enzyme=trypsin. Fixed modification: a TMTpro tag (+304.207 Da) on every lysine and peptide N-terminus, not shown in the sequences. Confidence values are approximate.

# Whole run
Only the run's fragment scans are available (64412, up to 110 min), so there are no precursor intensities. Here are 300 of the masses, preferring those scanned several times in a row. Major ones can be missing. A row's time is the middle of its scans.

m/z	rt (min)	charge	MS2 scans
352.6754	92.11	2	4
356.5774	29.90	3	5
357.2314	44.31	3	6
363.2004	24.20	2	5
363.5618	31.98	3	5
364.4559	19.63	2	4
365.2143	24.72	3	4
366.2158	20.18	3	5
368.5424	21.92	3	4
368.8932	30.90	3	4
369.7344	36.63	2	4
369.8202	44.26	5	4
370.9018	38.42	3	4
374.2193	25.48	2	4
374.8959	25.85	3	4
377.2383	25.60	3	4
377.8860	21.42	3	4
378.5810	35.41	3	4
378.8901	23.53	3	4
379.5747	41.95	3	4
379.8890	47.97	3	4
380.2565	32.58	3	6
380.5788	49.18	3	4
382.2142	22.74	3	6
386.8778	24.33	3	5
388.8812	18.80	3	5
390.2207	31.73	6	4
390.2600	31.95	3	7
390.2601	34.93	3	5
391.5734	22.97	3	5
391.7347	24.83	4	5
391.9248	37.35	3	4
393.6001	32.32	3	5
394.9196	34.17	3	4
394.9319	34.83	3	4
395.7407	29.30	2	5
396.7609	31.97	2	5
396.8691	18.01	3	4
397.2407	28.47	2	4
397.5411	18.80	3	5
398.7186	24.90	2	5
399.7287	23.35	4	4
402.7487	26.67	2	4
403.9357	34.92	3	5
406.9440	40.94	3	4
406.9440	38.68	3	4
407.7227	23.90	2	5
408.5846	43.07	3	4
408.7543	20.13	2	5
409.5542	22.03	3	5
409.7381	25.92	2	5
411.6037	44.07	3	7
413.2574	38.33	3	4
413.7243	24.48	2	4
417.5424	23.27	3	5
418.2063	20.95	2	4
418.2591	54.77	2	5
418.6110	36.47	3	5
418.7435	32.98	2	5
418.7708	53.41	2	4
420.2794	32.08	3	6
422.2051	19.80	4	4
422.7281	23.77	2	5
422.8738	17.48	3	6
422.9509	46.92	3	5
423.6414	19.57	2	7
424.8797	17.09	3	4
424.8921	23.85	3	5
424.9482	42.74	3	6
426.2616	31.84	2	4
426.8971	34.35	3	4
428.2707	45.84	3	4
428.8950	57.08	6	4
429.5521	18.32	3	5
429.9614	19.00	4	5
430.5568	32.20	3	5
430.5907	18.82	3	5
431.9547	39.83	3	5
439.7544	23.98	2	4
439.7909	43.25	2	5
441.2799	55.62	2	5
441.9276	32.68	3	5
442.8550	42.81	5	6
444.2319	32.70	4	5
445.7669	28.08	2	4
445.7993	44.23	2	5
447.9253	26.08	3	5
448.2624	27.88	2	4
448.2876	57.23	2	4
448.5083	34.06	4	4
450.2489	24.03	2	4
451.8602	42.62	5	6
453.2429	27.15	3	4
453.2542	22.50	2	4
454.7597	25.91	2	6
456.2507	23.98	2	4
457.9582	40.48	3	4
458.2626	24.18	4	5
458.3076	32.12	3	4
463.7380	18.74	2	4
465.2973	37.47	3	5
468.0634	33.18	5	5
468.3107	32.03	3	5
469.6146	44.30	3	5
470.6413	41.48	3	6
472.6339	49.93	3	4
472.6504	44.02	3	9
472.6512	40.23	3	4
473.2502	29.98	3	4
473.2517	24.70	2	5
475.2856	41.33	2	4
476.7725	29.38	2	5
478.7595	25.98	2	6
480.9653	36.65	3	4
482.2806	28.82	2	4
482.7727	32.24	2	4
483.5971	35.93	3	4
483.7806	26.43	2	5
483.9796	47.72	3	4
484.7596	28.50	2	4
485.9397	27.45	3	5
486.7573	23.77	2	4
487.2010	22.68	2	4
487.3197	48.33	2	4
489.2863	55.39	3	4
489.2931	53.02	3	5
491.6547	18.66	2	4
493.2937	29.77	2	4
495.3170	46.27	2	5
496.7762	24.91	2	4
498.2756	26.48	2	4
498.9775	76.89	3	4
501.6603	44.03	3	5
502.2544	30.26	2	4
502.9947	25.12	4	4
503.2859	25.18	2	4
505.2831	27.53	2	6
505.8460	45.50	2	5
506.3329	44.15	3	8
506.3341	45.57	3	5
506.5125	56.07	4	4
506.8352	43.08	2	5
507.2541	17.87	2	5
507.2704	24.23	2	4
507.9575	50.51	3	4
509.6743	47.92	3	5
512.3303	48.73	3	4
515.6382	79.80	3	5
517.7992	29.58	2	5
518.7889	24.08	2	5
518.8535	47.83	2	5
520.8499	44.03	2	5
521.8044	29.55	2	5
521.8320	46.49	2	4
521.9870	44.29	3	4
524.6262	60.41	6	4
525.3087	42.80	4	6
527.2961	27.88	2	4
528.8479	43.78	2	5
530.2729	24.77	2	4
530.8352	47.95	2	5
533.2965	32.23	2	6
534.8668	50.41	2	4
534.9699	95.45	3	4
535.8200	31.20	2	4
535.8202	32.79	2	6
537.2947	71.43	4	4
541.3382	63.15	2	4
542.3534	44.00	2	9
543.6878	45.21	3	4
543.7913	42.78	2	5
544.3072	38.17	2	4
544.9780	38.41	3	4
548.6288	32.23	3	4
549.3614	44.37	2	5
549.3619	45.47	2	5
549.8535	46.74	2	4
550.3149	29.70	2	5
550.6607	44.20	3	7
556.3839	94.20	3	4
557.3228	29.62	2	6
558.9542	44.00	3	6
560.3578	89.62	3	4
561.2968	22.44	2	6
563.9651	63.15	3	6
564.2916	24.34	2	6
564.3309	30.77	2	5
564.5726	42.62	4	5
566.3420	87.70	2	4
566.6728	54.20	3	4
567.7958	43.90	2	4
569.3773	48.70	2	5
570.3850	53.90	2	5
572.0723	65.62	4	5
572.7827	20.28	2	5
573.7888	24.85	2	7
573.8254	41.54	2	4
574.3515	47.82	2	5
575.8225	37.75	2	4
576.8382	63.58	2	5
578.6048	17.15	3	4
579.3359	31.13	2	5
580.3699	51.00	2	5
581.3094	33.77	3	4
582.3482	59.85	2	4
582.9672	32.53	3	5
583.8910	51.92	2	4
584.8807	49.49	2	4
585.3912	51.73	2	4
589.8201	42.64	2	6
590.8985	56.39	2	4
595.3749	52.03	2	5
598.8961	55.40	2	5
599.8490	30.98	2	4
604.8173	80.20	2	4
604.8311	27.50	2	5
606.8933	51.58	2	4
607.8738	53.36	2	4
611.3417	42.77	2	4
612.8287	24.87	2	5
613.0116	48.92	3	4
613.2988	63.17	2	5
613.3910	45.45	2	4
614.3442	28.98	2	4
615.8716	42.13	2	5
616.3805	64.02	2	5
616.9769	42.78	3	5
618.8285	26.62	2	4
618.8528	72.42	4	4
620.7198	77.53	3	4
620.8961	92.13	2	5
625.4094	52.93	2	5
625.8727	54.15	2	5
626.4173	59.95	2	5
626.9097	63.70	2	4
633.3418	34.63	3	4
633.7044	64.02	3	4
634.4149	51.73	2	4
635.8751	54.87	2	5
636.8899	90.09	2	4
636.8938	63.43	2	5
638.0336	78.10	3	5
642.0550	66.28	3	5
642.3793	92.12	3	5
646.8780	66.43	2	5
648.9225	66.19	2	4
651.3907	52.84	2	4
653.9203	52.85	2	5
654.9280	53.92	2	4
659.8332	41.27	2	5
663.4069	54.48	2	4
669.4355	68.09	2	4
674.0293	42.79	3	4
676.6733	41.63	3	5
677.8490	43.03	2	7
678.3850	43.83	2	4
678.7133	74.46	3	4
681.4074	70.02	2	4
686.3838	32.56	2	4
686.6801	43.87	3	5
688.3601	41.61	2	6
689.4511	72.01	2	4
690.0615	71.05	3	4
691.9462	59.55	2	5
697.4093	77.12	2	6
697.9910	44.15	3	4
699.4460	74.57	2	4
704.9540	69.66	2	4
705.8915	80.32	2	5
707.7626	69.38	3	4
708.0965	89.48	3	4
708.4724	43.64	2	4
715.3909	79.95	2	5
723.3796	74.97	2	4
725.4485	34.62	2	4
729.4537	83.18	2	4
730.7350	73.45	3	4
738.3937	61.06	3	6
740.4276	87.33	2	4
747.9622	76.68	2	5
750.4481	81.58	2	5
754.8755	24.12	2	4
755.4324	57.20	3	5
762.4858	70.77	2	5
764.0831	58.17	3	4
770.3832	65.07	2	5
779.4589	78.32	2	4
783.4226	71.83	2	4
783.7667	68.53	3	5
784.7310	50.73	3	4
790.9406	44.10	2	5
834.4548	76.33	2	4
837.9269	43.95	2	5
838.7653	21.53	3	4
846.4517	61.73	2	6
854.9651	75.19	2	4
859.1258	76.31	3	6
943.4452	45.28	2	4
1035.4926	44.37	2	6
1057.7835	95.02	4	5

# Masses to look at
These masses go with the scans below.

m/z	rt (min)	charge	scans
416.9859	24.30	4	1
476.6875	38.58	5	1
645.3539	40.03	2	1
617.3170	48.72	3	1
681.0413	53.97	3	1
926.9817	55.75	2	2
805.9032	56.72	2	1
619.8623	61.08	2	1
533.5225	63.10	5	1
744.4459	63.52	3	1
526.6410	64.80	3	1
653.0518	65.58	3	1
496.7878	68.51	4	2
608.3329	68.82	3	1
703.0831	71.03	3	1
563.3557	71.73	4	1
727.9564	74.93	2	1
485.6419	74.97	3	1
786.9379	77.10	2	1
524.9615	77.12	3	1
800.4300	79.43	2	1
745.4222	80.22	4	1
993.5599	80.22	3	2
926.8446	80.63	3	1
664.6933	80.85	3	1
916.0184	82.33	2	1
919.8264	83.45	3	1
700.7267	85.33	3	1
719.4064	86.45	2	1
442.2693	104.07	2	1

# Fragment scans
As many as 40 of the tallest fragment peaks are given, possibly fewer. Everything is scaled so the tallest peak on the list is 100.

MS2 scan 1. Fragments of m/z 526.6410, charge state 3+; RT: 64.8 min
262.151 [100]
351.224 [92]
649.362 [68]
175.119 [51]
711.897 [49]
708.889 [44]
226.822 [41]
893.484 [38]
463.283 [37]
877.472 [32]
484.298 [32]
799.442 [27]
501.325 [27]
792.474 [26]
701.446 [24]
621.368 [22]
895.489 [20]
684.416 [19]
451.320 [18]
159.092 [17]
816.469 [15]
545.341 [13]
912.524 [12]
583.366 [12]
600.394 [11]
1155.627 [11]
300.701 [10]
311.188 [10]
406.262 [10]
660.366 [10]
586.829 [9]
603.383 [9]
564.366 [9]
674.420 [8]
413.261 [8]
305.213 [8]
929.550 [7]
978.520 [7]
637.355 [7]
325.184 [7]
Interpretation: TGWLDTVAVRR
Match confidence: near certain
Could also be: none found
Explained peaks:
| m/z | ion |
|---|---|
| 351.224 | y6++ |
| 649.362 | b3 |
| 175.119 | y1 |
| 463.283 | b2 |
| 877.472 | b5 |
| 484.298 | y4-NH3 |
| 799.442 | y7-NH3 |
| 501.325 | y4 |
| 701.446 | y6 |
| 621.368 | a3 |
| 684.416 | y6-NH3 |
| 159.092 | immonium W |
| 816.469 | y7 |
| 912.524 | y8-NH3 |
| 583.366 | y5-NH3 |
| 600.394 | y5 |
| 1155.627 | y10-NH3 |
| 300.701 | y5++ |
| 406.262 | b1 |
| 586.829 | y10++ |
| 413.261 | y3-NH3 |
| 305.213 | tag ion |
| 929.550 | y8 |
| 978.520 | b6 |

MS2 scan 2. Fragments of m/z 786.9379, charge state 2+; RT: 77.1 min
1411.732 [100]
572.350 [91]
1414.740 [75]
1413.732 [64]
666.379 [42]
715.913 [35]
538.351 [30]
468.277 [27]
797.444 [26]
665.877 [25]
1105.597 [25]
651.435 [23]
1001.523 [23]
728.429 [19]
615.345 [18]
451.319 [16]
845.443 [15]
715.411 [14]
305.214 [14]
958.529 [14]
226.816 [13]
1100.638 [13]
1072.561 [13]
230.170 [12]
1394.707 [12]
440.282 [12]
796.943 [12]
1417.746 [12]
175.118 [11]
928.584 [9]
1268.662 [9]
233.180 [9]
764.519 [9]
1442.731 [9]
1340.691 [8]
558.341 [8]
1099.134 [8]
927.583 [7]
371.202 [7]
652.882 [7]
Interpretation: YFISADALNVR
Match confidence: near certain
Could also be: none found
Explained peaks:
| m/z | ion |
|---|---|
| 572.350 | y5 |
| 468.277 | b1 |
| 797.444 | b4-H2O |
| 1105.597 | y10 |
| 1001.523 | b6 |
| 728.429 | b3 |
| 615.345 | b2 |
| 845.443 | y8 |
| 305.214 | tag ion |
| 958.529 | y9 |
| 1072.561 | b7 |
| 440.282 | a1 |
| 175.118 | y1 |
| 371.202 | y3-NH3 |

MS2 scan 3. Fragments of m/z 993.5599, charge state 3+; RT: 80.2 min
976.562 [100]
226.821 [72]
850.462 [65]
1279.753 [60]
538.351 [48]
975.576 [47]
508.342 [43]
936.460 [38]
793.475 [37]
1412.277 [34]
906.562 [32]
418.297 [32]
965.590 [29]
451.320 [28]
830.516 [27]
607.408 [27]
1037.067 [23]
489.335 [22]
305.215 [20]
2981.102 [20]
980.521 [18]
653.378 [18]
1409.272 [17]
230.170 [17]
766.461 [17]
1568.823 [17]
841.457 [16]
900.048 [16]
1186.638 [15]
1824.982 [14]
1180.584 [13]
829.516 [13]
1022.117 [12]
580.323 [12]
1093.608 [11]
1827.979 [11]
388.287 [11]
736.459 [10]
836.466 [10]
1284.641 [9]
Interpretation: STSGPSDLMSKPYILGEVGK
Match confidence: near certain
Could also be: none found
Explained peaks:
| m/z | ion |
|---|---|
| 850.462 | b11++ |
| 1279.753 | y9 |
| 508.342 | y2 |
| 936.460 | b7 |
| 793.475 | y5 |
| 906.562 | y6 |
| 451.320 | y1 |
| 607.408 | y3 |
| 1037.067 | b14++ |
| 305.215 | tag ion |
| 980.521 | b13++ |
| 841.457 | b11-H2O++ |
| 900.048 | y11++ |
| 1186.638 | b17++ |
| 1180.584 | b9 |
| 1022.117 | y13++ |
| 580.323 | b3 |
| 1093.608 | b15++ |
| 736.459 | y4 |

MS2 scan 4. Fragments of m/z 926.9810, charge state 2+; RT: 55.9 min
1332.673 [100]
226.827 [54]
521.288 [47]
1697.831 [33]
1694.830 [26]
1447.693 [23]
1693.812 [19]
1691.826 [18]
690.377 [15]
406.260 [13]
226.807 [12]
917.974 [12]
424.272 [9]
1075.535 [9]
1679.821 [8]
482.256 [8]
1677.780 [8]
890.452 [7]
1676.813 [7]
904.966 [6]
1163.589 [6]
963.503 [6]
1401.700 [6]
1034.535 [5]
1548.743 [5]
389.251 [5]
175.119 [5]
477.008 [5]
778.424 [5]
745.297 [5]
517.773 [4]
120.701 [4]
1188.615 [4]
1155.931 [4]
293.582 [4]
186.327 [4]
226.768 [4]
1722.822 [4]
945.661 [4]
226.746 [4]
Interpretation: TN(+0.98)GSLNAAEATETLR
Match confidence: near certain
Could also be: none found
Explained peaks:
| m/z | ion |
|---|---|
| 1332.673 | y13 |
| 521.288 | b2 |
| 1447.693 | y14 |
| 690.377 | y6 |
| 406.260 | b1 |
| 917.974 | prec-H2O++ |
| 1075.535 | y10 |
| 890.452 | y8 |
| 1163.589 | b9 |
| 963.503 | b7 |
| 1034.535 | b8 |
| 1548.743 | b13-NH3 |
| 389.251 | y3 |
| 175.119 | y1 |
| 778.424 | b5 |
| 1188.615 | y11 |

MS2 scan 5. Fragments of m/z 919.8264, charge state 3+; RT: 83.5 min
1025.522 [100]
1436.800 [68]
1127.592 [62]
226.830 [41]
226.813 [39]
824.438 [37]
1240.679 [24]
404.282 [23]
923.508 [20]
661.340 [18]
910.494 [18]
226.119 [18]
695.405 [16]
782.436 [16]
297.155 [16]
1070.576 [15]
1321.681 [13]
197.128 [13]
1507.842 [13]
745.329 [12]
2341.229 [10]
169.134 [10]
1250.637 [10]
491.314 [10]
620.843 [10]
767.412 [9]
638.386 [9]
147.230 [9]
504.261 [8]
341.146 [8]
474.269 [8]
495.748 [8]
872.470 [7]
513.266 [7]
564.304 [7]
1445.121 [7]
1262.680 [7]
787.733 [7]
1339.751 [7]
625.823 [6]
Interpretation: VSFGSQDPQAPVLGFVGGVHGLER
Match confidence: near certain
Could also be: none found
Explained peaks:
| m/z | ion |
|---|---|
| 1025.522 | b7 |
| 1436.800 | y14 |
| 1127.592 | y11 |
| 824.438 | y8 |
| 1240.679 | y12 |
| 404.282 | b1 |
| 923.508 | y9 |
| 910.494 | b6 |
| 226.119 | internal-PQ |
| 695.405 | b4 |
| 782.436 | b5 |
| 297.155 | internal-PQA |
| 1070.576 | y10 |
| 1321.681 | b10 |
| 197.128 | internal-PV |
| 1507.842 | y15 |
| 2341.229 | b21 |
| 169.134 | internal-PV-CO |
| 1250.637 | b9 |
| 491.314 | b2 |
| 620.843 | y12++ |
| 767.412 | y7 |
| 638.386 | b3 |
| 341.146 | internal-QDP |
| 474.269 | y4 |
| 564.304 | y11++ |
| 1339.751 | y13 |

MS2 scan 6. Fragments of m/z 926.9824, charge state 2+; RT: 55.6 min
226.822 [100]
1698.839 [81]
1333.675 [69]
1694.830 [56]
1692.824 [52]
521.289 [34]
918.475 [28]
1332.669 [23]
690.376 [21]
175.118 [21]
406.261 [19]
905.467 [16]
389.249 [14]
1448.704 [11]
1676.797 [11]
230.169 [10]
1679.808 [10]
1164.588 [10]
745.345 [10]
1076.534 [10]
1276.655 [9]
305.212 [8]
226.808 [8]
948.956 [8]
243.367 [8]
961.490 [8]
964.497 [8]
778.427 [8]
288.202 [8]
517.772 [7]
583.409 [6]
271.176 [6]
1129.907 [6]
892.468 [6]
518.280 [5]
The same precursor as scan 4 and at about the same time. The peaks in common include scan 4's b1, b2, b5, y1, y3, y6 and y13.
Interpretation: TN(+0.98)GSLNAAEATETLR
Match confidence: near certain
Could also be: none found
Explained peaks:
| m/z | ion |
|---|---|
| 521.289 | b2 |
| 1332.669 | y13 |
| 690.376 | y6 |
| 175.118 | y1 |
| 406.261 | b1 |
| 389.249 | y3 |
| 305.212 | tag ion |
| 961.490 | y9 |
| 778.427 | b5 |
| 288.202 | y2 |
| 271.176 | y2-NH3 |
| 892.468 | b6 |

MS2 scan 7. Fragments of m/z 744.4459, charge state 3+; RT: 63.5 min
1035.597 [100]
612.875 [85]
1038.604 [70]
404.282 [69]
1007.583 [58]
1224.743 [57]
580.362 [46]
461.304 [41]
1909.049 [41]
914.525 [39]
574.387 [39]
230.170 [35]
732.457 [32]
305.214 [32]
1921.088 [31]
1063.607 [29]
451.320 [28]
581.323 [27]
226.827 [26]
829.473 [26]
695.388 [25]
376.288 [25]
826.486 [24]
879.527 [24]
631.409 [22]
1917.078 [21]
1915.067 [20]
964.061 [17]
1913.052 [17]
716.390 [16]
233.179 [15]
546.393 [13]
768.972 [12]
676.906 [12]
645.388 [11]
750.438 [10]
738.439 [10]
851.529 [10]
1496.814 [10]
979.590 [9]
Interpretation: VGIGTFQPKDEK
Match confidence: near certain
Could also be: none found
Explained peaks:
| m/z | ion |
|---|---|
| 612.875 | y5++ |
| 404.282 | b1 |
| 1007.583 | b7 |
| 1224.743 | y5 |
| 580.362 | y2 |
| 461.304 | b2 |
| 914.525 | y11++ |
| 574.387 | b3 |
| 732.457 | b5 |
| 305.214 | tag ion |
| 451.320 | y1 |
| 829.473 | y9++ |
| 695.388 | y3 |
| 376.288 | a1 |
| 826.486 | b10++ |
| 879.527 | b6 |
| 631.409 | b4 |
| 546.393 | a3 |
| 768.972 | b9++ |
| 676.906 | y6++ |
| 645.388 | internal-PKD |
| 750.438 | y7++ |
| 738.439 | prec-H2O+++ |
| 851.529 | a6 |
| 979.590 | a7 |

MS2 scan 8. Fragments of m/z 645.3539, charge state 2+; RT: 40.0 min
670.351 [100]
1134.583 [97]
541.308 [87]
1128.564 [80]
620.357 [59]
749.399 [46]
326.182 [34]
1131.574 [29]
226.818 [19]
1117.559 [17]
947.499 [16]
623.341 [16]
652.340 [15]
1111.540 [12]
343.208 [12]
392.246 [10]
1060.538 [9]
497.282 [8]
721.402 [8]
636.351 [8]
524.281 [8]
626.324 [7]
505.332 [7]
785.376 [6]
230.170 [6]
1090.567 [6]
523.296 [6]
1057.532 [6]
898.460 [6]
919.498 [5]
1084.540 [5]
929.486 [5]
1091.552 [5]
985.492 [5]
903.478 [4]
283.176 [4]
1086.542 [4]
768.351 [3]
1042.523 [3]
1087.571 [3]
Interpretation: SLDEPTPAR
Match confidence: near certain
Could also be: none found
Explained peaks:
| m/z | ion |
|---|---|
| 670.351 | y6 |
| 541.308 | y5 |
| 620.357 | b3 |
| 749.399 | b4 |
| 326.182 | y3-NH3 |
| 947.499 | b6 |
| 652.340 | y6-H2O |
| 343.208 | y3 |
| 392.246 | b1 |
| 721.402 | a4 |
| 636.351 | prec-H2O++ |
| 524.281 | y5-NH3 |
| 505.332 | b2 |
| 785.376 | y7 |
| 523.296 | y5-H2O |
| 898.460 | y8 |
| 919.498 | a6 |
| 929.486 | b6-H2O |
| 768.351 | y7-NH3 |

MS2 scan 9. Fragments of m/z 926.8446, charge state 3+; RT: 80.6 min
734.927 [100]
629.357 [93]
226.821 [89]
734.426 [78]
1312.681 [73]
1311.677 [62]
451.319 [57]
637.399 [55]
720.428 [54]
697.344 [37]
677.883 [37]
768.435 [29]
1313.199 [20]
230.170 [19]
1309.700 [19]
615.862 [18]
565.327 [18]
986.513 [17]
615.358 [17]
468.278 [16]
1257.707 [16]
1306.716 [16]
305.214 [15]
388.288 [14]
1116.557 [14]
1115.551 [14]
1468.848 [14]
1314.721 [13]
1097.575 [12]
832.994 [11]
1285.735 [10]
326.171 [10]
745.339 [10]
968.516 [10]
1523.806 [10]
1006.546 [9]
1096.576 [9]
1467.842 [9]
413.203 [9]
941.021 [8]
Interpretation: YNDKQPIPVESMMWK
Match confidence: near certain
Could also be: none found
Explained peaks:
| m/z | ion |
|---|---|
| 734.927 | b7++ iso1 |
| 629.357 | b5++ |
| 734.426 | b7++ |
| 1312.681 | y8 iso1 |
| 1311.677 | y8 |
| 451.319 | y1 |
| 637.399 | y2 |
| 697.344 | b3 |
| 677.883 | b6++ |
| 768.435 | y3 |
| 565.327 | b4++ |
| 986.513 | y5 |
| 468.278 | b1 |
| 1257.707 | b5 |
| 305.214 | tag ion |
| 1116.557 | y6 iso1 |
| 1115.551 | y6 |
| 1468.848 | b7 iso1 |
| 326.171 | internal-PVE |
| 1467.842 | b7 |
| 413.203 | internal-PVES |

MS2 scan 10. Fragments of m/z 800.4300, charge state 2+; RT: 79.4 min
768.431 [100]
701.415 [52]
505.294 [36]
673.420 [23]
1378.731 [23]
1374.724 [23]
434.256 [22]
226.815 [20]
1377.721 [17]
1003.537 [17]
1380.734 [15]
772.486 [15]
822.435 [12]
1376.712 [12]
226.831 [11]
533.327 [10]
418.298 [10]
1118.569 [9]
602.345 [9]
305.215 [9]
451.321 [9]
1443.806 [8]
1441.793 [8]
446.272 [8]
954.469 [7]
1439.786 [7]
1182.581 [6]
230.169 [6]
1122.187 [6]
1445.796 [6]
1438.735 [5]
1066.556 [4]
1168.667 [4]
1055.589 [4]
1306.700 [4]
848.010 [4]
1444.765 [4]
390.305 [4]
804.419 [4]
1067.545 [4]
Interpretation: IDMASPFIVM(+15.99)R
Match confidence: very likely
Could also be: none found
Explained peaks:
| m/z | ion |
|---|---|
| 768.431 | prec-CH4SO++ |
| 1003.537 | y9-CH4SO |
| 822.435 | b5 |
| 533.327 | b2 |
| 418.298 | b1 |
| 1118.569 | y10-CH4SO |
| 305.215 | tag ion |
| 1182.581 | y10 |
| 1066.556 | b7 |
| 390.305 | a1 |
| 804.419 | b5-H2O |
| 1067.545 | y9 |

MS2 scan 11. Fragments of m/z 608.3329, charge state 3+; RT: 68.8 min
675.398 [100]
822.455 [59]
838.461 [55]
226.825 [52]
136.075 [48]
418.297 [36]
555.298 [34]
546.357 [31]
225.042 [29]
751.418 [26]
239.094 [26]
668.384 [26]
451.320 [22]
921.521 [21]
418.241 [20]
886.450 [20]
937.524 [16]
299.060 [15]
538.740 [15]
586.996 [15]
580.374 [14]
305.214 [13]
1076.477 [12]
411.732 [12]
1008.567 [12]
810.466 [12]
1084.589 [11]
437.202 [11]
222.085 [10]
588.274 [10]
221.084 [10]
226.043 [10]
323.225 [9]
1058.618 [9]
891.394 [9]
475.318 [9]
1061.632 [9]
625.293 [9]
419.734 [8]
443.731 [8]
Interpretation: LQEYVAM(+15.99)LHTAAR
Match confidence: near certain
Could also be: none found
Explained peaks:
| m/z | ion |
|---|---|
| 675.398 | b3 |
| 822.455 | y8-CH4SO |
| 838.461 | b4 |
| 136.075 | immonium Y |
| 418.297 | b1 |
| 555.298 | y5 |
| 546.357 | b2 |
| 751.418 | y7-CH4SO |
| 668.384 | y6 |
| 921.521 | y9-CH4SO |
| 418.241 | y4 |
| 886.450 | y8 |
| 937.524 | b5 |
| 586.996 | prec-CH4SO+++ |
| 305.214 | tag ion |
| 411.732 | y8-CH4SO++ |
| 1008.567 | b6 |
| 810.466 | a4 |
| 1084.589 | y10-CH4SO |
| 443.731 | y8++ |

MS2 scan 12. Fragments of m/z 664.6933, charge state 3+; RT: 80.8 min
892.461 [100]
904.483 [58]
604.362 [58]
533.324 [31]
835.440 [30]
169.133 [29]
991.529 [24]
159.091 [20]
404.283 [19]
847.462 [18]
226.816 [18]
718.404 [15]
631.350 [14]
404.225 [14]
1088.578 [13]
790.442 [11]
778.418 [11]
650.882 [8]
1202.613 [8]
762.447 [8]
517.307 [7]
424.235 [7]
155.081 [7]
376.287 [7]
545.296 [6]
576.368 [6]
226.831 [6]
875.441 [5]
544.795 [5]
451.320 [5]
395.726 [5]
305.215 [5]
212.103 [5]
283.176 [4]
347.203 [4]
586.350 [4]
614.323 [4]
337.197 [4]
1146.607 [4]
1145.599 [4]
Interpretation: VEAWGGPVGGFNLGATR
Match confidence: near certain
Could also be: none found
Explained peaks:
| m/z | ion |
|---|---|
| 892.461 | y9 |
| 904.483 | b6 |
| 604.362 | b3 |
| 533.324 | b2 |
| 835.440 | y8 |
| 991.529 | y10 |
| 159.091 | immonium W |
| 404.283 | b1 |
| 847.462 | b5 |
| 631.350 | y6 |
| 404.225 | y4 |
| 1088.578 | y11 |
| 790.442 | b4 |
| 778.418 | y7 |
| 1202.613 | y13 |
| 762.447 | a4 |
| 517.307 | y5 |
| 155.081 | internal-GP |
| 376.287 | a1 |
| 545.296 | y11++ iso1 |
| 576.368 | a3 |
| 875.441 | y9-NH3 |
| 544.795 | y11++ |
| 305.215 | tag ion |
| 212.103 | internal-GGP |
| 347.203 | y3 |
| 586.350 | b3-H2O |
| 614.323 | y6-NH3 |
| 1146.607 | y12 iso1 |
| 1145.599 | y12 |

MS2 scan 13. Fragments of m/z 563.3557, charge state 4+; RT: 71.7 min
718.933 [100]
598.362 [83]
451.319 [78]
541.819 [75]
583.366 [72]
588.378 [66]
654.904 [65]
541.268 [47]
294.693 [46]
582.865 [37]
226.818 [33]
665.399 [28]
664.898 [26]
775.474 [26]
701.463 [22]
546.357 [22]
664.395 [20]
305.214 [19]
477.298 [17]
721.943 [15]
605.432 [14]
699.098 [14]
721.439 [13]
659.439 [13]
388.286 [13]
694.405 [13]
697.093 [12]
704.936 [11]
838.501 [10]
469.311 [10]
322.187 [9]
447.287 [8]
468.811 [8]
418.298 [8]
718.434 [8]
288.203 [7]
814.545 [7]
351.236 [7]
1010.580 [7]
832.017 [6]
Interpretation: SEKEIIQILHK
Match confidence: near certain
Could also be: none found
Explained peaks:
| m/z | ion |
|---|---|
| 718.933 | b7++ |
| 598.362 | b5++ |
| 451.319 | y1 |
| 541.819 | b4++ |
| 588.378 | y2 |
| 654.904 | b6++ |
| 294.693 | y2++ |
| 775.474 | b8++ |
| 701.463 | y3 |
| 305.214 | tag ion |
| 477.298 | b3++ |
| 814.545 | y4 |
| 351.236 | y3++ |
| 832.017 | b9++ |

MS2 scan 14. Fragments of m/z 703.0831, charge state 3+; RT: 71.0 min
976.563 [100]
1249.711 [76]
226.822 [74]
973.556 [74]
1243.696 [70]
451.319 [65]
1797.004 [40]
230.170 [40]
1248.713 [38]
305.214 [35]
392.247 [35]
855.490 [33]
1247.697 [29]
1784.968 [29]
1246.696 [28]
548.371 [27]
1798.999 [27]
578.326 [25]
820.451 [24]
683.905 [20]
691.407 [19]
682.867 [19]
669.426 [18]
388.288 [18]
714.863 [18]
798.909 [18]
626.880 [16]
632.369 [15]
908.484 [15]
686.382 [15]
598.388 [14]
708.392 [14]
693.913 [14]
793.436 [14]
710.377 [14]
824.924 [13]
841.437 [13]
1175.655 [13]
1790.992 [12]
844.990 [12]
Interpretation: SWIEKGEAFK
Match confidence: near certain
Could also be: none found
Explained peaks:
| m/z | ion |
|---|---|
| 451.319 | y1 |
| 305.214 | tag ion |
| 392.247 | b1 |
| 855.490 | y5 |
| 578.326 | b2 |
| 820.451 | b4 |
| 691.407 | b3 |
| 669.426 | y3 |
| 626.880 | b5++ |
| 598.388 | y2 |

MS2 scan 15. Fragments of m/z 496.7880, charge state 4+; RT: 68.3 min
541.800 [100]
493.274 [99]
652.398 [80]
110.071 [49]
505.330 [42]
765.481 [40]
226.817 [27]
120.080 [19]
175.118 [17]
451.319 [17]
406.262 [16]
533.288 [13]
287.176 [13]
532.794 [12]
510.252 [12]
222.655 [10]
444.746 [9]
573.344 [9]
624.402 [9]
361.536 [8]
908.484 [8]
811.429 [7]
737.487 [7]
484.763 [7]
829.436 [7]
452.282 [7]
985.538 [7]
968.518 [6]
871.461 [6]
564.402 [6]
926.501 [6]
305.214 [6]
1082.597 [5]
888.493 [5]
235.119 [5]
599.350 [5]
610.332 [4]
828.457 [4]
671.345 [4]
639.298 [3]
Interpretation: TVFIHPPSIDELRR
Match confidence: near certain
Could also be: none found
Explained peaks:
| m/z | ion |
|---|---|
| 541.800 | y9++ |
| 493.274 | y8++ |
| 652.398 | b3 |
| 110.071 | immonium H |
| 505.330 | b2 |
| 765.481 | b4 |
| 120.080 | immonium F |
| 175.118 | y1 |
| 406.262 | b1 |
| 533.288 | y9-NH3++ |
| 287.176 | y4++ |
| 532.794 | y9-H2O++ |
| 510.252 | internal-PPSID |
| 222.655 | y3++ |
| 444.746 | y7++ |
| 573.344 | y4 |
| 624.402 | a3 |
| 361.536 | y9+++ |
| 737.487 | a4 |
| 484.763 | y8-NH3++ |
| 985.538 | y8 |
| 968.518 | y8-NH3 |
| 871.461 | y7-NH3 |
| 305.214 | tag ion |
| 1082.597 | y9 |
| 888.493 | y7 |
| 235.119 | internal-HP |
| 610.332 | y10++ |
| 671.345 | y5-NH3 |
| 639.298 | internal-PPSIDE |

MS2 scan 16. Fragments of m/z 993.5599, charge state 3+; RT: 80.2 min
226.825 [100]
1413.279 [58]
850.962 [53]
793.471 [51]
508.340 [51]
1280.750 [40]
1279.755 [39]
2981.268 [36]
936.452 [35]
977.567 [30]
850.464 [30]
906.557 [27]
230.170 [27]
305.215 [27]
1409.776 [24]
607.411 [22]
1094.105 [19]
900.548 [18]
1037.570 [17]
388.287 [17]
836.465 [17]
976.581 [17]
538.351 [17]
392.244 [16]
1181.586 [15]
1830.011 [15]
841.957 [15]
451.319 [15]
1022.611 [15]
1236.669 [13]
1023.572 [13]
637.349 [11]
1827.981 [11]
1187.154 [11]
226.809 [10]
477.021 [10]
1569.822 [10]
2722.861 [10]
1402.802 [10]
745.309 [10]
Same precursor as scan 3 and at about the same time. Shared peaks include that scan's b7, b11++, y1, y2, y3, y5, y6 and y9.
Interpretation: STSGPSDLMSKPYILGEVGK
Match confidence: very likely
Could also be: none found
Explained peaks:
| m/z | ion |
|---|---|
| 850.962 | b11++ iso1 |
| 793.471 | y5 |
| 508.340 | y2 |
| 1280.750 | y9 iso1 |
| 1279.755 | y9 |
| 936.452 | b7 |
| 850.464 | b11++ |
| 906.557 | y6 |
| 305.215 | tag ion |
| 607.411 | y3 |
| 392.244 | b1 |
| 841.957 | b11-NH3++ |
| 451.319 | y1 |
| 637.349 | b4 |

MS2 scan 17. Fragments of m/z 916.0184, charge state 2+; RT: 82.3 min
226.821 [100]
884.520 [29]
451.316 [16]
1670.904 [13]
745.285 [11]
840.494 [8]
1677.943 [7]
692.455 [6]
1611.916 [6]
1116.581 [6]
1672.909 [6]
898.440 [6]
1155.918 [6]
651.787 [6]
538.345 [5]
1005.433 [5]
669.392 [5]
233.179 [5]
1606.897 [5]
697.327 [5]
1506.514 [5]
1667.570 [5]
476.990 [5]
Interpretation: unidentified

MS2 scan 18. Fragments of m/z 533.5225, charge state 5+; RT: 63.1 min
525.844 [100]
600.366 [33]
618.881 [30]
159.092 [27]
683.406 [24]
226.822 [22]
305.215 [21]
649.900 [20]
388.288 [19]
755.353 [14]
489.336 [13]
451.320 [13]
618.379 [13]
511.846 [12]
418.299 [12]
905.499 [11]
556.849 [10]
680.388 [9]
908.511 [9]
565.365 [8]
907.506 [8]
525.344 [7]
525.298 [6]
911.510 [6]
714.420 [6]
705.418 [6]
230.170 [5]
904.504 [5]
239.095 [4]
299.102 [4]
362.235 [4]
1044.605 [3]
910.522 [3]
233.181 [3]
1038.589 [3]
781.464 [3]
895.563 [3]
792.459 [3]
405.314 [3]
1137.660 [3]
Interpretation: LAEKWEVSKDNK
Match confidence: near certain
Could also be: none found
Explained peaks:
| m/z | ion |
|---|---|
| 525.844 | b4++ |
| 600.366 | y5++ |
| 618.881 | b5++ |
| 159.092 | immonium W |
| 683.406 | b6++ |
| 305.215 | tag ion |
| 649.900 | y6++ |
| 489.336 | b2 |
| 451.320 | y1 |
| 618.379 | b3 |
| 418.299 | b1 |
| 556.849 | y4++ |
| 680.388 | y3 |
| 565.365 | y2 |
| 714.420 | y7++ |
| 705.418 | y7-H2O++ |

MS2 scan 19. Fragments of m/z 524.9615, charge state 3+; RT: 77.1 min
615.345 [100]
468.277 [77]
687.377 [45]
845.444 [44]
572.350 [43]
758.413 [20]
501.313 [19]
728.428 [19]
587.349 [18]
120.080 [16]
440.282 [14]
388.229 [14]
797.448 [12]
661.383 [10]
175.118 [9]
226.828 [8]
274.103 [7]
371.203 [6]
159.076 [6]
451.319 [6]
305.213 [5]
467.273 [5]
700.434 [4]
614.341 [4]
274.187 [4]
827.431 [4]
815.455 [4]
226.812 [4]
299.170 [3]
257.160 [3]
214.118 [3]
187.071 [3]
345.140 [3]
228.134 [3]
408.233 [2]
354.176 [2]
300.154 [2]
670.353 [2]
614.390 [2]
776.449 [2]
Same neutral mass as scan 2, in a different charge state and at about the same time. Recurring here: scan 2's b1, b2, b3, y1, y5 and y8.
Interpretation: YFISADALNVR
Match confidence: near certain
Could also be: none found
Explained peaks:
| m/z | ion |
|---|---|
| 615.345 | b2 |
| 468.277 | b1 |
| 687.377 | y6 |
| 845.444 | y8 |
| 572.350 | y5 |
| 758.413 | y7 |
| 501.313 | y4 |
| 728.428 | b3 |
| 587.349 | a2 |
| 120.080 | immonium F |
| 440.282 | a1 |
| 388.229 | y3 |
| 797.448 | b4-H2O |
| 175.118 | y1 |
| 274.103 | internal-SAD |
| 371.203 | y3-NH3 |
| 159.076 | internal-SA |
| 305.213 | tag ion |
| 700.434 | a3 |
| 274.187 | y2 |
| 827.431 | y8-H2O |
| 815.455 | b4 |
| 299.170 | internal-ALN |
| 257.160 | y2-NH3 |
| 214.118 | internal-NV |
| 187.071 | internal-AD |
| 345.140 | internal-SADA |
| 228.134 | internal-LN |
| 300.154 | internal-DAL |
| 670.353 | y6-NH3 |

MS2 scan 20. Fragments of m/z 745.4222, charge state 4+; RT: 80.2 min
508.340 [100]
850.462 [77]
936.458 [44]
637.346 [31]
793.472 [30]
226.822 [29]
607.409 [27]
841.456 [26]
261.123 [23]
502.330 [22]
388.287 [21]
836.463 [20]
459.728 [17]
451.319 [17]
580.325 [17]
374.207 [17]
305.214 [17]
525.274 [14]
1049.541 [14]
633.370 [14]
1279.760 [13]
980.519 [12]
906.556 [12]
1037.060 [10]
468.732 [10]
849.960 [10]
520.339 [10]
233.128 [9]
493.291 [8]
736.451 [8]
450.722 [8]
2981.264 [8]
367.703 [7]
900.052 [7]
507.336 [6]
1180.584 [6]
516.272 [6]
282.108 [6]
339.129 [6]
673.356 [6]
Same neutral mass as scan 3, in a different charge state and at about the same time. Shared peaks include that scan's y1, y2, y3, y4, y5, y6, y9 and y11++.
Interpretation: STSGPSDLMSKPYILGEVGK
Match confidence: near certain
Could also be: none found
Explained peaks:
| m/z | ion |
|---|---|
| 508.340 | y2 |
| 850.462 | b11++ |
| 936.458 | b7 |
| 637.346 | b4 |
| 793.472 | y5 |
| 607.409 | y3 |
| 841.456 | b11-H2O++ |
| 261.123 | internal-PY |
| 502.330 | internal-SK-H2O |
| 451.319 | y1 |
| 580.325 | b3 |
| 374.207 | internal-PYI |
| 305.214 | tag ion |
| 1049.541 | b8 |
| 1279.760 | y9 |
| 980.519 | b13++ |
| 906.556 | y6 |
| 1037.060 | b14++ |
| 520.339 | internal-SK |
| 233.128 | internal-PY-CO |
| 493.291 | b2 |
| 736.451 | y4 |
| 900.052 | y11++ |
| 1180.584 | b9 |
| 673.356 | internal-PYILGE |

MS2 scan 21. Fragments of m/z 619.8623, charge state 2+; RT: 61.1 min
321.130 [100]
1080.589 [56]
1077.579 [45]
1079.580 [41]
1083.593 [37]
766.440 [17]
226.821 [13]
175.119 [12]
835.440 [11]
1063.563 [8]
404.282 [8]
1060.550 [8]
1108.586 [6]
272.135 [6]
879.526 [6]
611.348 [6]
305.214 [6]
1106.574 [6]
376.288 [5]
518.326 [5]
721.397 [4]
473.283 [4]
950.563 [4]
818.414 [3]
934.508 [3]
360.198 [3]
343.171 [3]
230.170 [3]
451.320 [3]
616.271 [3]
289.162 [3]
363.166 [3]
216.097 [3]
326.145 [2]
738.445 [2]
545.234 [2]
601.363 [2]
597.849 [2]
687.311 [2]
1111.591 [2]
Interpretation: VNTFLANR
Match confidence: near certain
Could also be: none found
Explained peaks:
| m/z | ion |
|---|---|
| 766.440 | b4 |
| 175.119 | y1 |
| 835.440 | y7 |
| 404.282 | b1 |
| 272.135 | y2-NH3 |
| 879.526 | b5 |
| 611.348 | prec-NH3++ |
| 305.214 | tag ion |
| 376.288 | a1 |
| 518.326 | b2 |
| 721.397 | y6 |
| 473.283 | y4 |
| 950.563 | b6 |
| 818.414 | y7-NH3 |
| 360.198 | y3 |
| 343.171 | y3-NH3 |
| 289.162 | y2 |
| 363.166 | internal-NTF |
| 738.445 | a4 |
| 601.363 | b3-H2O |

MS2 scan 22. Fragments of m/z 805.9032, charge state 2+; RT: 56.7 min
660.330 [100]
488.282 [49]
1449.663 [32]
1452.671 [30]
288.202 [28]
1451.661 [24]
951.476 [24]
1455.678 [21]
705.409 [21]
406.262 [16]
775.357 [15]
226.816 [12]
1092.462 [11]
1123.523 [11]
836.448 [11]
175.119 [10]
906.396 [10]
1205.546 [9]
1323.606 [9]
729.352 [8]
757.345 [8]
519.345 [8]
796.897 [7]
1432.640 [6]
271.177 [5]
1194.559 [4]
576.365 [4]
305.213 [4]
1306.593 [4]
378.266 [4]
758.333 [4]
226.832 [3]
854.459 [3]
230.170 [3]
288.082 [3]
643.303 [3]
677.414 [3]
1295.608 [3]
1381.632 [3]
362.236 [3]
Interpretation: TLGEMN(+0.98)GDAELR
Match confidence: near certain
Could also be: none found
Explained peaks:
| m/z | ion |
|---|---|
| 660.330 | y6 |
| 488.282 | y4 |
| 288.202 | y2 |
| 951.476 | b6 |
| 705.409 | b4 |
| 406.262 | b1 |
| 775.357 | y7 |
| 1092.462 | y10 |
| 1123.523 | b8 |
| 836.448 | b5 |
| 175.119 | y1 |
| 906.396 | y8 |
| 1205.546 | y11 |
| 1323.606 | b10 |
| 757.345 | y7-H2O |
| 519.345 | b2 |
| 796.897 | prec-H2O++ |
| 271.177 | y2-NH3 |
| 1194.559 | b9 |
| 576.365 | b3 |
| 305.213 | tag ion |
| 378.266 | a1 |
| 758.333 | y7-NH3 |
| 288.082 | internal-N(+0.98)GD |
| 643.303 | y6-NH3 |
| 677.414 | a4 |
| 1295.608 | a10 |

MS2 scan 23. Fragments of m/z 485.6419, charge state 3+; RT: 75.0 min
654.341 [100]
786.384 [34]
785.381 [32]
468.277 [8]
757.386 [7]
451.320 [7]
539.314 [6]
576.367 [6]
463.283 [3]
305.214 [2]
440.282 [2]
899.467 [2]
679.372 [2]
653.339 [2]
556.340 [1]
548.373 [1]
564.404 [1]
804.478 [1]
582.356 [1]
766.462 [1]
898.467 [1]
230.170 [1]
Interpretation: ASLIDSLK
Match confidence: very likely
Could also be: none found
Explained peaks:
| m/z | ion |
|---|---|
| 451.320 | y1 |
| 576.367 | b3 |
| 463.283 | b2 |
| 305.214 | tag ion |
| 548.373 | a3 |
| 564.404 | y2 |
| 804.478 | b5 |
| 766.462 | y4 |

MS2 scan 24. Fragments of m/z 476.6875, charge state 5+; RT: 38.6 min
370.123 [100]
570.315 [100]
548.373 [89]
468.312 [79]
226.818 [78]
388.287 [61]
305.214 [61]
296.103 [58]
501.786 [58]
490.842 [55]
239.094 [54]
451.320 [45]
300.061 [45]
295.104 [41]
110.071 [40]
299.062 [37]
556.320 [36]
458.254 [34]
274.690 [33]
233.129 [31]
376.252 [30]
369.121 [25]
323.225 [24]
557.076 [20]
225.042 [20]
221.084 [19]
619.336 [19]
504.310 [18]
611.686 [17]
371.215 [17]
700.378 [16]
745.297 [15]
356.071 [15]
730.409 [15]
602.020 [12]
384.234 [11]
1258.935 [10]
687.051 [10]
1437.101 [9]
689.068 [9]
Interpretation: AQDVQRHPYKPK
Match confidence: near certain
Could also be: none found
Explained peaks:
| m/z | ion |
|---|---|
| 570.315 | b7++ |
| 548.373 | y2 |
| 305.214 | tag ion |
| 501.786 | b6++ |
| 490.842 | y3++ |
| 451.320 | y1 |
| 110.071 | immonium H |
| 274.690 | y2++ |
| 376.252 | b1 |
| 619.336 | b3 |
| 504.310 | b2 |
| 700.378 | b9++ |
| 384.234 | internal-VQR |

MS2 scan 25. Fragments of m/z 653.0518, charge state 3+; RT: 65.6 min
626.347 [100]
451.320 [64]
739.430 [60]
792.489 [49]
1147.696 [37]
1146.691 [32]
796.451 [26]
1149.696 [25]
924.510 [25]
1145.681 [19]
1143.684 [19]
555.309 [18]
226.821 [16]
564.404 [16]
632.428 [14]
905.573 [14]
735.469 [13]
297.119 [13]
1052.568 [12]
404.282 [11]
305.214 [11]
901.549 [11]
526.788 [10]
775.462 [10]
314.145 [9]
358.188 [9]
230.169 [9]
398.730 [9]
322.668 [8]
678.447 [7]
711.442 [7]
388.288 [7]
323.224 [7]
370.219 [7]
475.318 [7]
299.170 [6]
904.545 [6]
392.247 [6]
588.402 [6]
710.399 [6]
Interpretation: SYAIGQQIGGNLK
Match confidence: near certain
Could also be: none found
Explained peaks:
| m/z | ion |
|---|---|
| 626.347 | b3 |
| 451.320 | y1 |
| 739.430 | b4 |
| 792.489 | y5 |
| 796.451 | b5 |
| 924.510 | b6 |
| 555.309 | b2 |
| 564.404 | y2 |
| 905.573 | y6 |
| 735.469 | y4 |
| 1052.568 | b7 |
| 305.214 | tag ion |
| 775.462 | y5-NH3 |
| 314.145 | internal-GQQ |
| 678.447 | y3 |
| 299.170 | internal-IGQ |
| 392.247 | b1 |

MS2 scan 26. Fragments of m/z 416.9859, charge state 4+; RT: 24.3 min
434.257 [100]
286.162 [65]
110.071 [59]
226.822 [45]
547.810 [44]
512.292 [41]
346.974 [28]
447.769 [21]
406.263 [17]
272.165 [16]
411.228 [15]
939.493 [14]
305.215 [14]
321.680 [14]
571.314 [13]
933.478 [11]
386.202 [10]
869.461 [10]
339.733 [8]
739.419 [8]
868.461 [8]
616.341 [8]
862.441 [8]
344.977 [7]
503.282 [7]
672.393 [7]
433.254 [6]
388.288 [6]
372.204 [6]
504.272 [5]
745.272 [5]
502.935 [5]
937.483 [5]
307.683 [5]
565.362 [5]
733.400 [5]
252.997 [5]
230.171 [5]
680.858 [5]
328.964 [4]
Interpretation: EHAESEAKR
Match confidence: near certain
Could also be: none found
Explained peaks:
| m/z | ion |
|---|---|
| 434.257 | b1 |
| 286.162 | b2++ |
| 110.071 | immonium H |
| 226.822 | y3+++ |
| 547.810 | y7++ |
| 512.292 | y6++ |
| 447.769 | y5++ |
| 406.263 | a1 |
| 411.228 | y8+++ |
| 305.215 | tag ion |
| 321.680 | b3++ |
| 571.314 | b2 |
| 386.202 | b4++ |
| 339.733 | y3++ |
| 616.341 | y8++ |
| 503.282 | y6-H2O++ |

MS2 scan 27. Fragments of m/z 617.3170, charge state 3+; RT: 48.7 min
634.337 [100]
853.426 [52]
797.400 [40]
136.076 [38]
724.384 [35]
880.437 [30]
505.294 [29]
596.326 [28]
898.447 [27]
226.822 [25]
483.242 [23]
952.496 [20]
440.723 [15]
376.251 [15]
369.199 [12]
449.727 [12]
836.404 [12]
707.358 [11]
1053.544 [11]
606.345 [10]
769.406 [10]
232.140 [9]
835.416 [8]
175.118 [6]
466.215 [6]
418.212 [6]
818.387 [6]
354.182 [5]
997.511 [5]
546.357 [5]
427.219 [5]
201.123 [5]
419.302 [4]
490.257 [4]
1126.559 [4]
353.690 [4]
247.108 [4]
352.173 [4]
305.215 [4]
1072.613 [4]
Interpretation: AQ(+0.98)EYTVEQLNHGR
Match confidence: near certain
Could also be: none found
Explained peaks:
| m/z | ion |
|---|---|
| 634.337 | b3 |
| 853.426 | y7 |
| 797.400 | b4 |
| 136.076 | immonium Y |
| 724.384 | y6 |
| 880.437 | b5-H2O |
| 505.294 | b2 |
| 596.326 | y5 |
| 898.447 | b5 |
| 483.242 | y4 |
| 952.496 | y8 |
| 376.251 | b1 |
| 369.199 | y3 |
| 836.404 | y7-NH3 |
| 707.358 | y6-NH3 |
| 1053.544 | y9 |
| 606.345 | a3 |
| 769.406 | a4 |
| 232.140 | y2 |
| 835.416 | y7-H2O |
| 175.118 | y1 |
| 466.215 | y4-NH3 |
| 418.212 | y7-H2O++ |
| 354.182 | y6-NH3++ |
| 997.511 | b6 |
| 427.219 | y7++ |
| 201.123 | internal-TV |
| 1126.559 | b7 |
| 352.173 | y3-NH3 |
| 305.215 | tag ion |

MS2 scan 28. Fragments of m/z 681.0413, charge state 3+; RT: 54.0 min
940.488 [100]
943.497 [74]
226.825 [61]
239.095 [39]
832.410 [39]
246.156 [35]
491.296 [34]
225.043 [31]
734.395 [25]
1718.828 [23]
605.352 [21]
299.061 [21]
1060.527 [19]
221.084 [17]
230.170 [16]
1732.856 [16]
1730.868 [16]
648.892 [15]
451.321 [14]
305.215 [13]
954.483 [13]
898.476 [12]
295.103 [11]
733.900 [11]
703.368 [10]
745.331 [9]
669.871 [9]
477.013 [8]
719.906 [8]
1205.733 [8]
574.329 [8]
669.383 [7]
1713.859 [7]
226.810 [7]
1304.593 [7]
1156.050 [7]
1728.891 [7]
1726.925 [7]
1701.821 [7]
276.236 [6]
Interpretation: KEDIDQ(+0.98)EITNAR
Match confidence: very likely
Could also be: none found
Explained peaks:
| m/z | ion |
|---|---|
| 832.410 | y7 |
| 246.156 | y2 |
| 491.296 | b3++ |
| 734.395 | b7++ |
| 605.352 | b5++ |
| 1060.527 | y9 |
| 305.215 | tag ion |
| 898.476 | b10++ |
| 703.368 | y6 |
| 669.871 | b6++ |
| 574.329 | y5 |
| 1304.593 | y11 |

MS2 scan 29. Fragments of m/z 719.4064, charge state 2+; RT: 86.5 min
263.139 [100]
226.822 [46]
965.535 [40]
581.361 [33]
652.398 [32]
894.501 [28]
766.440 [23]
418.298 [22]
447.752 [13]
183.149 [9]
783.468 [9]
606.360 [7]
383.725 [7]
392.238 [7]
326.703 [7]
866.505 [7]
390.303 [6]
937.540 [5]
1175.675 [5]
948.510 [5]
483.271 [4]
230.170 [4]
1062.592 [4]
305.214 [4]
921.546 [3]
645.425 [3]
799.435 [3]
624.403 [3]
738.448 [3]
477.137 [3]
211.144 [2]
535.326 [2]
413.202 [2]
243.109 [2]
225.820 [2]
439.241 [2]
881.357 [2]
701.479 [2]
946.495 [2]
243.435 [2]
Interpretation: LYANQAPIPF
Match confidence: near certain
Could also be: none found
Explained peaks:
| m/z | ion |
|---|---|
| 263.139 | y2 |
| 965.535 | b6 |
| 581.361 | b2 |
| 652.398 | b3 |
| 894.501 | b5 |
| 766.440 | b4 |
| 418.298 | b1 |
| 183.149 | internal-PI-CO |
| 866.505 | a5 |
| 390.303 | a1 |
| 937.540 | a6 |
| 1175.675 | b8 |
| 948.510 | b6-NH3 |
| 1062.592 | b7 |
| 305.214 | tag ion |
| 624.403 | a3 |
| 738.448 | a4 |
| 211.144 | internal-PI |
| 243.109 | internal-NQ |

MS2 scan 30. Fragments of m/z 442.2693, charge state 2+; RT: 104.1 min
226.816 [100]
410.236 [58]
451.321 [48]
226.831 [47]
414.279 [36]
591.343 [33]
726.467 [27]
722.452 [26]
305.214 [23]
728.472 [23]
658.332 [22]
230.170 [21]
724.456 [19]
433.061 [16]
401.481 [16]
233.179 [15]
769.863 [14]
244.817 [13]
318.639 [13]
Interpretation: no peptide assigned

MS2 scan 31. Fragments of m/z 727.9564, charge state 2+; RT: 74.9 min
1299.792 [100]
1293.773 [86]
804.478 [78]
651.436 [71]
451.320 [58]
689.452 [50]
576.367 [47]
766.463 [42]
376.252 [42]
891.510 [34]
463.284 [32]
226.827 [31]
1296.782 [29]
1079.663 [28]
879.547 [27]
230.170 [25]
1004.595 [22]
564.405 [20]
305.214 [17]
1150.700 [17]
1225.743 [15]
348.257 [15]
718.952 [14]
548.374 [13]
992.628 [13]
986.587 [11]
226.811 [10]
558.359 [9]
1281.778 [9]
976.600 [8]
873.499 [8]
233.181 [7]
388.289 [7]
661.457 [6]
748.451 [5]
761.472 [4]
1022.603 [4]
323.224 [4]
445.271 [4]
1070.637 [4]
Same neutral mass as scan 23, at another charge and at about the same time. Recurring here: that scan's b2, b3, b5, y1, y2 and y4.
Interpretation: ASLIDSLK
Match confidence: near certain
Could also be: none found
Explained peaks:
| m/z | ion |
|---|---|
| 804.478 | b5 |
| 651.436 | y3 |
| 451.320 | y1 |
| 689.452 | b4 |
| 576.367 | b3 |
| 766.463 | y4 |
| 376.252 | b1 |
| 891.510 | b6 |
| 463.284 | b2 |
| 1079.663 | y7 |
| 879.547 | y5 |
| 1004.595 | b7 |
| 564.405 | y2 |
| 305.214 | tag ion |
| 348.257 | a1 |
| 718.952 | prec-H2O++ |
| 548.374 | a3 |
| 992.628 | y6 |
| 986.587 | b7-H2O |
| 558.359 | b3-H2O |
| 976.600 | a7 |
| 873.499 | b6-H2O |
| 661.457 | a4 |
| 748.451 | y4-H2O |
| 445.271 | b2-H2O |

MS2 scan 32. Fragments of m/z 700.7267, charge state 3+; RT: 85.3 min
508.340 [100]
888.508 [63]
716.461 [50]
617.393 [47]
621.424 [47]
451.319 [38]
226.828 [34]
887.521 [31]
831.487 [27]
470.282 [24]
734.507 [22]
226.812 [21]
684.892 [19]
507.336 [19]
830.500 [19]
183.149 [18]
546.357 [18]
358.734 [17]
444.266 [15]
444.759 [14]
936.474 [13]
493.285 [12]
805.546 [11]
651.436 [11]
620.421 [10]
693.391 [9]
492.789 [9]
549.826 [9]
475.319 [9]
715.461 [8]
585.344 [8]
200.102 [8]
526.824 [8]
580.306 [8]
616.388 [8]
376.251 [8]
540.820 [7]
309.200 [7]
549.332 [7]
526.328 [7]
Interpretation: M(+15.99)QLQDVVWESLK
Match confidence: very likely
Could also be: none found
Explained peaks:
| m/z | ion |
|---|---|
| 451.319 | y1 |
| 936.474 | b5 |
| 651.436 | y3 |
| 693.391 | b3 |
| 580.306 | b2 |

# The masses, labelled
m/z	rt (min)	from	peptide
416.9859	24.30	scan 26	EHAESEAKR
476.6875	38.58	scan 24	AQDVQRHPYKPK
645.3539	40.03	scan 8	SLDEPTPAR
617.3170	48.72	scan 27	AQ(+0.98)EYTVEQLNHGR
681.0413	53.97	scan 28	KEDIDQ(+0.98)EITNAR
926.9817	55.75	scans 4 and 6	TN(+0.98)GSLNAAEATETLR
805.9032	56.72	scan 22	TLGEMN(+0.98)GDAELR
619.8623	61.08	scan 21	VNTFLANR
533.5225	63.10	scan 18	LAEKWEVSKDNK
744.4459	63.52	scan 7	VGIGTFQPKDEK
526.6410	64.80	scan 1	TGWLDTVAVRR
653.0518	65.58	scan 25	SYAIGQQIGGNLK
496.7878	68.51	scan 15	TVFIHPPSIDELRR
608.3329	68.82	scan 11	LQEYVAM(+15.99)LHTAAR
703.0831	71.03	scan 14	SWIEKGEAFK
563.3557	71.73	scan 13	SEKEIIQILHK
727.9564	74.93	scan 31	ASLIDSLK
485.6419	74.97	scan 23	ASLIDSLK
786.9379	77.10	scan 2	YFISADALNVR
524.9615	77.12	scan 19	YFISADALNVR
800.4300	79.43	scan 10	IDMASPFIVM(+15.99)R
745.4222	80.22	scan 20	STSGPSDLMSKPYILGEVGK
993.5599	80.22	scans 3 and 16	STSGPSDLMSKPYILGEVGK
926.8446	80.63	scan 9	YNDKQPIPVESMMWK
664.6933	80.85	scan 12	VEAWGGPVGGFNLGATR
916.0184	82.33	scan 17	unknown
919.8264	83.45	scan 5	VSFGSQDPQAPVLGFVGGVHGLER
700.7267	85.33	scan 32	M(+15.99)QLQDVVWESLK
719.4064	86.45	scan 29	LYANQAPIPF
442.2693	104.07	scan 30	unknown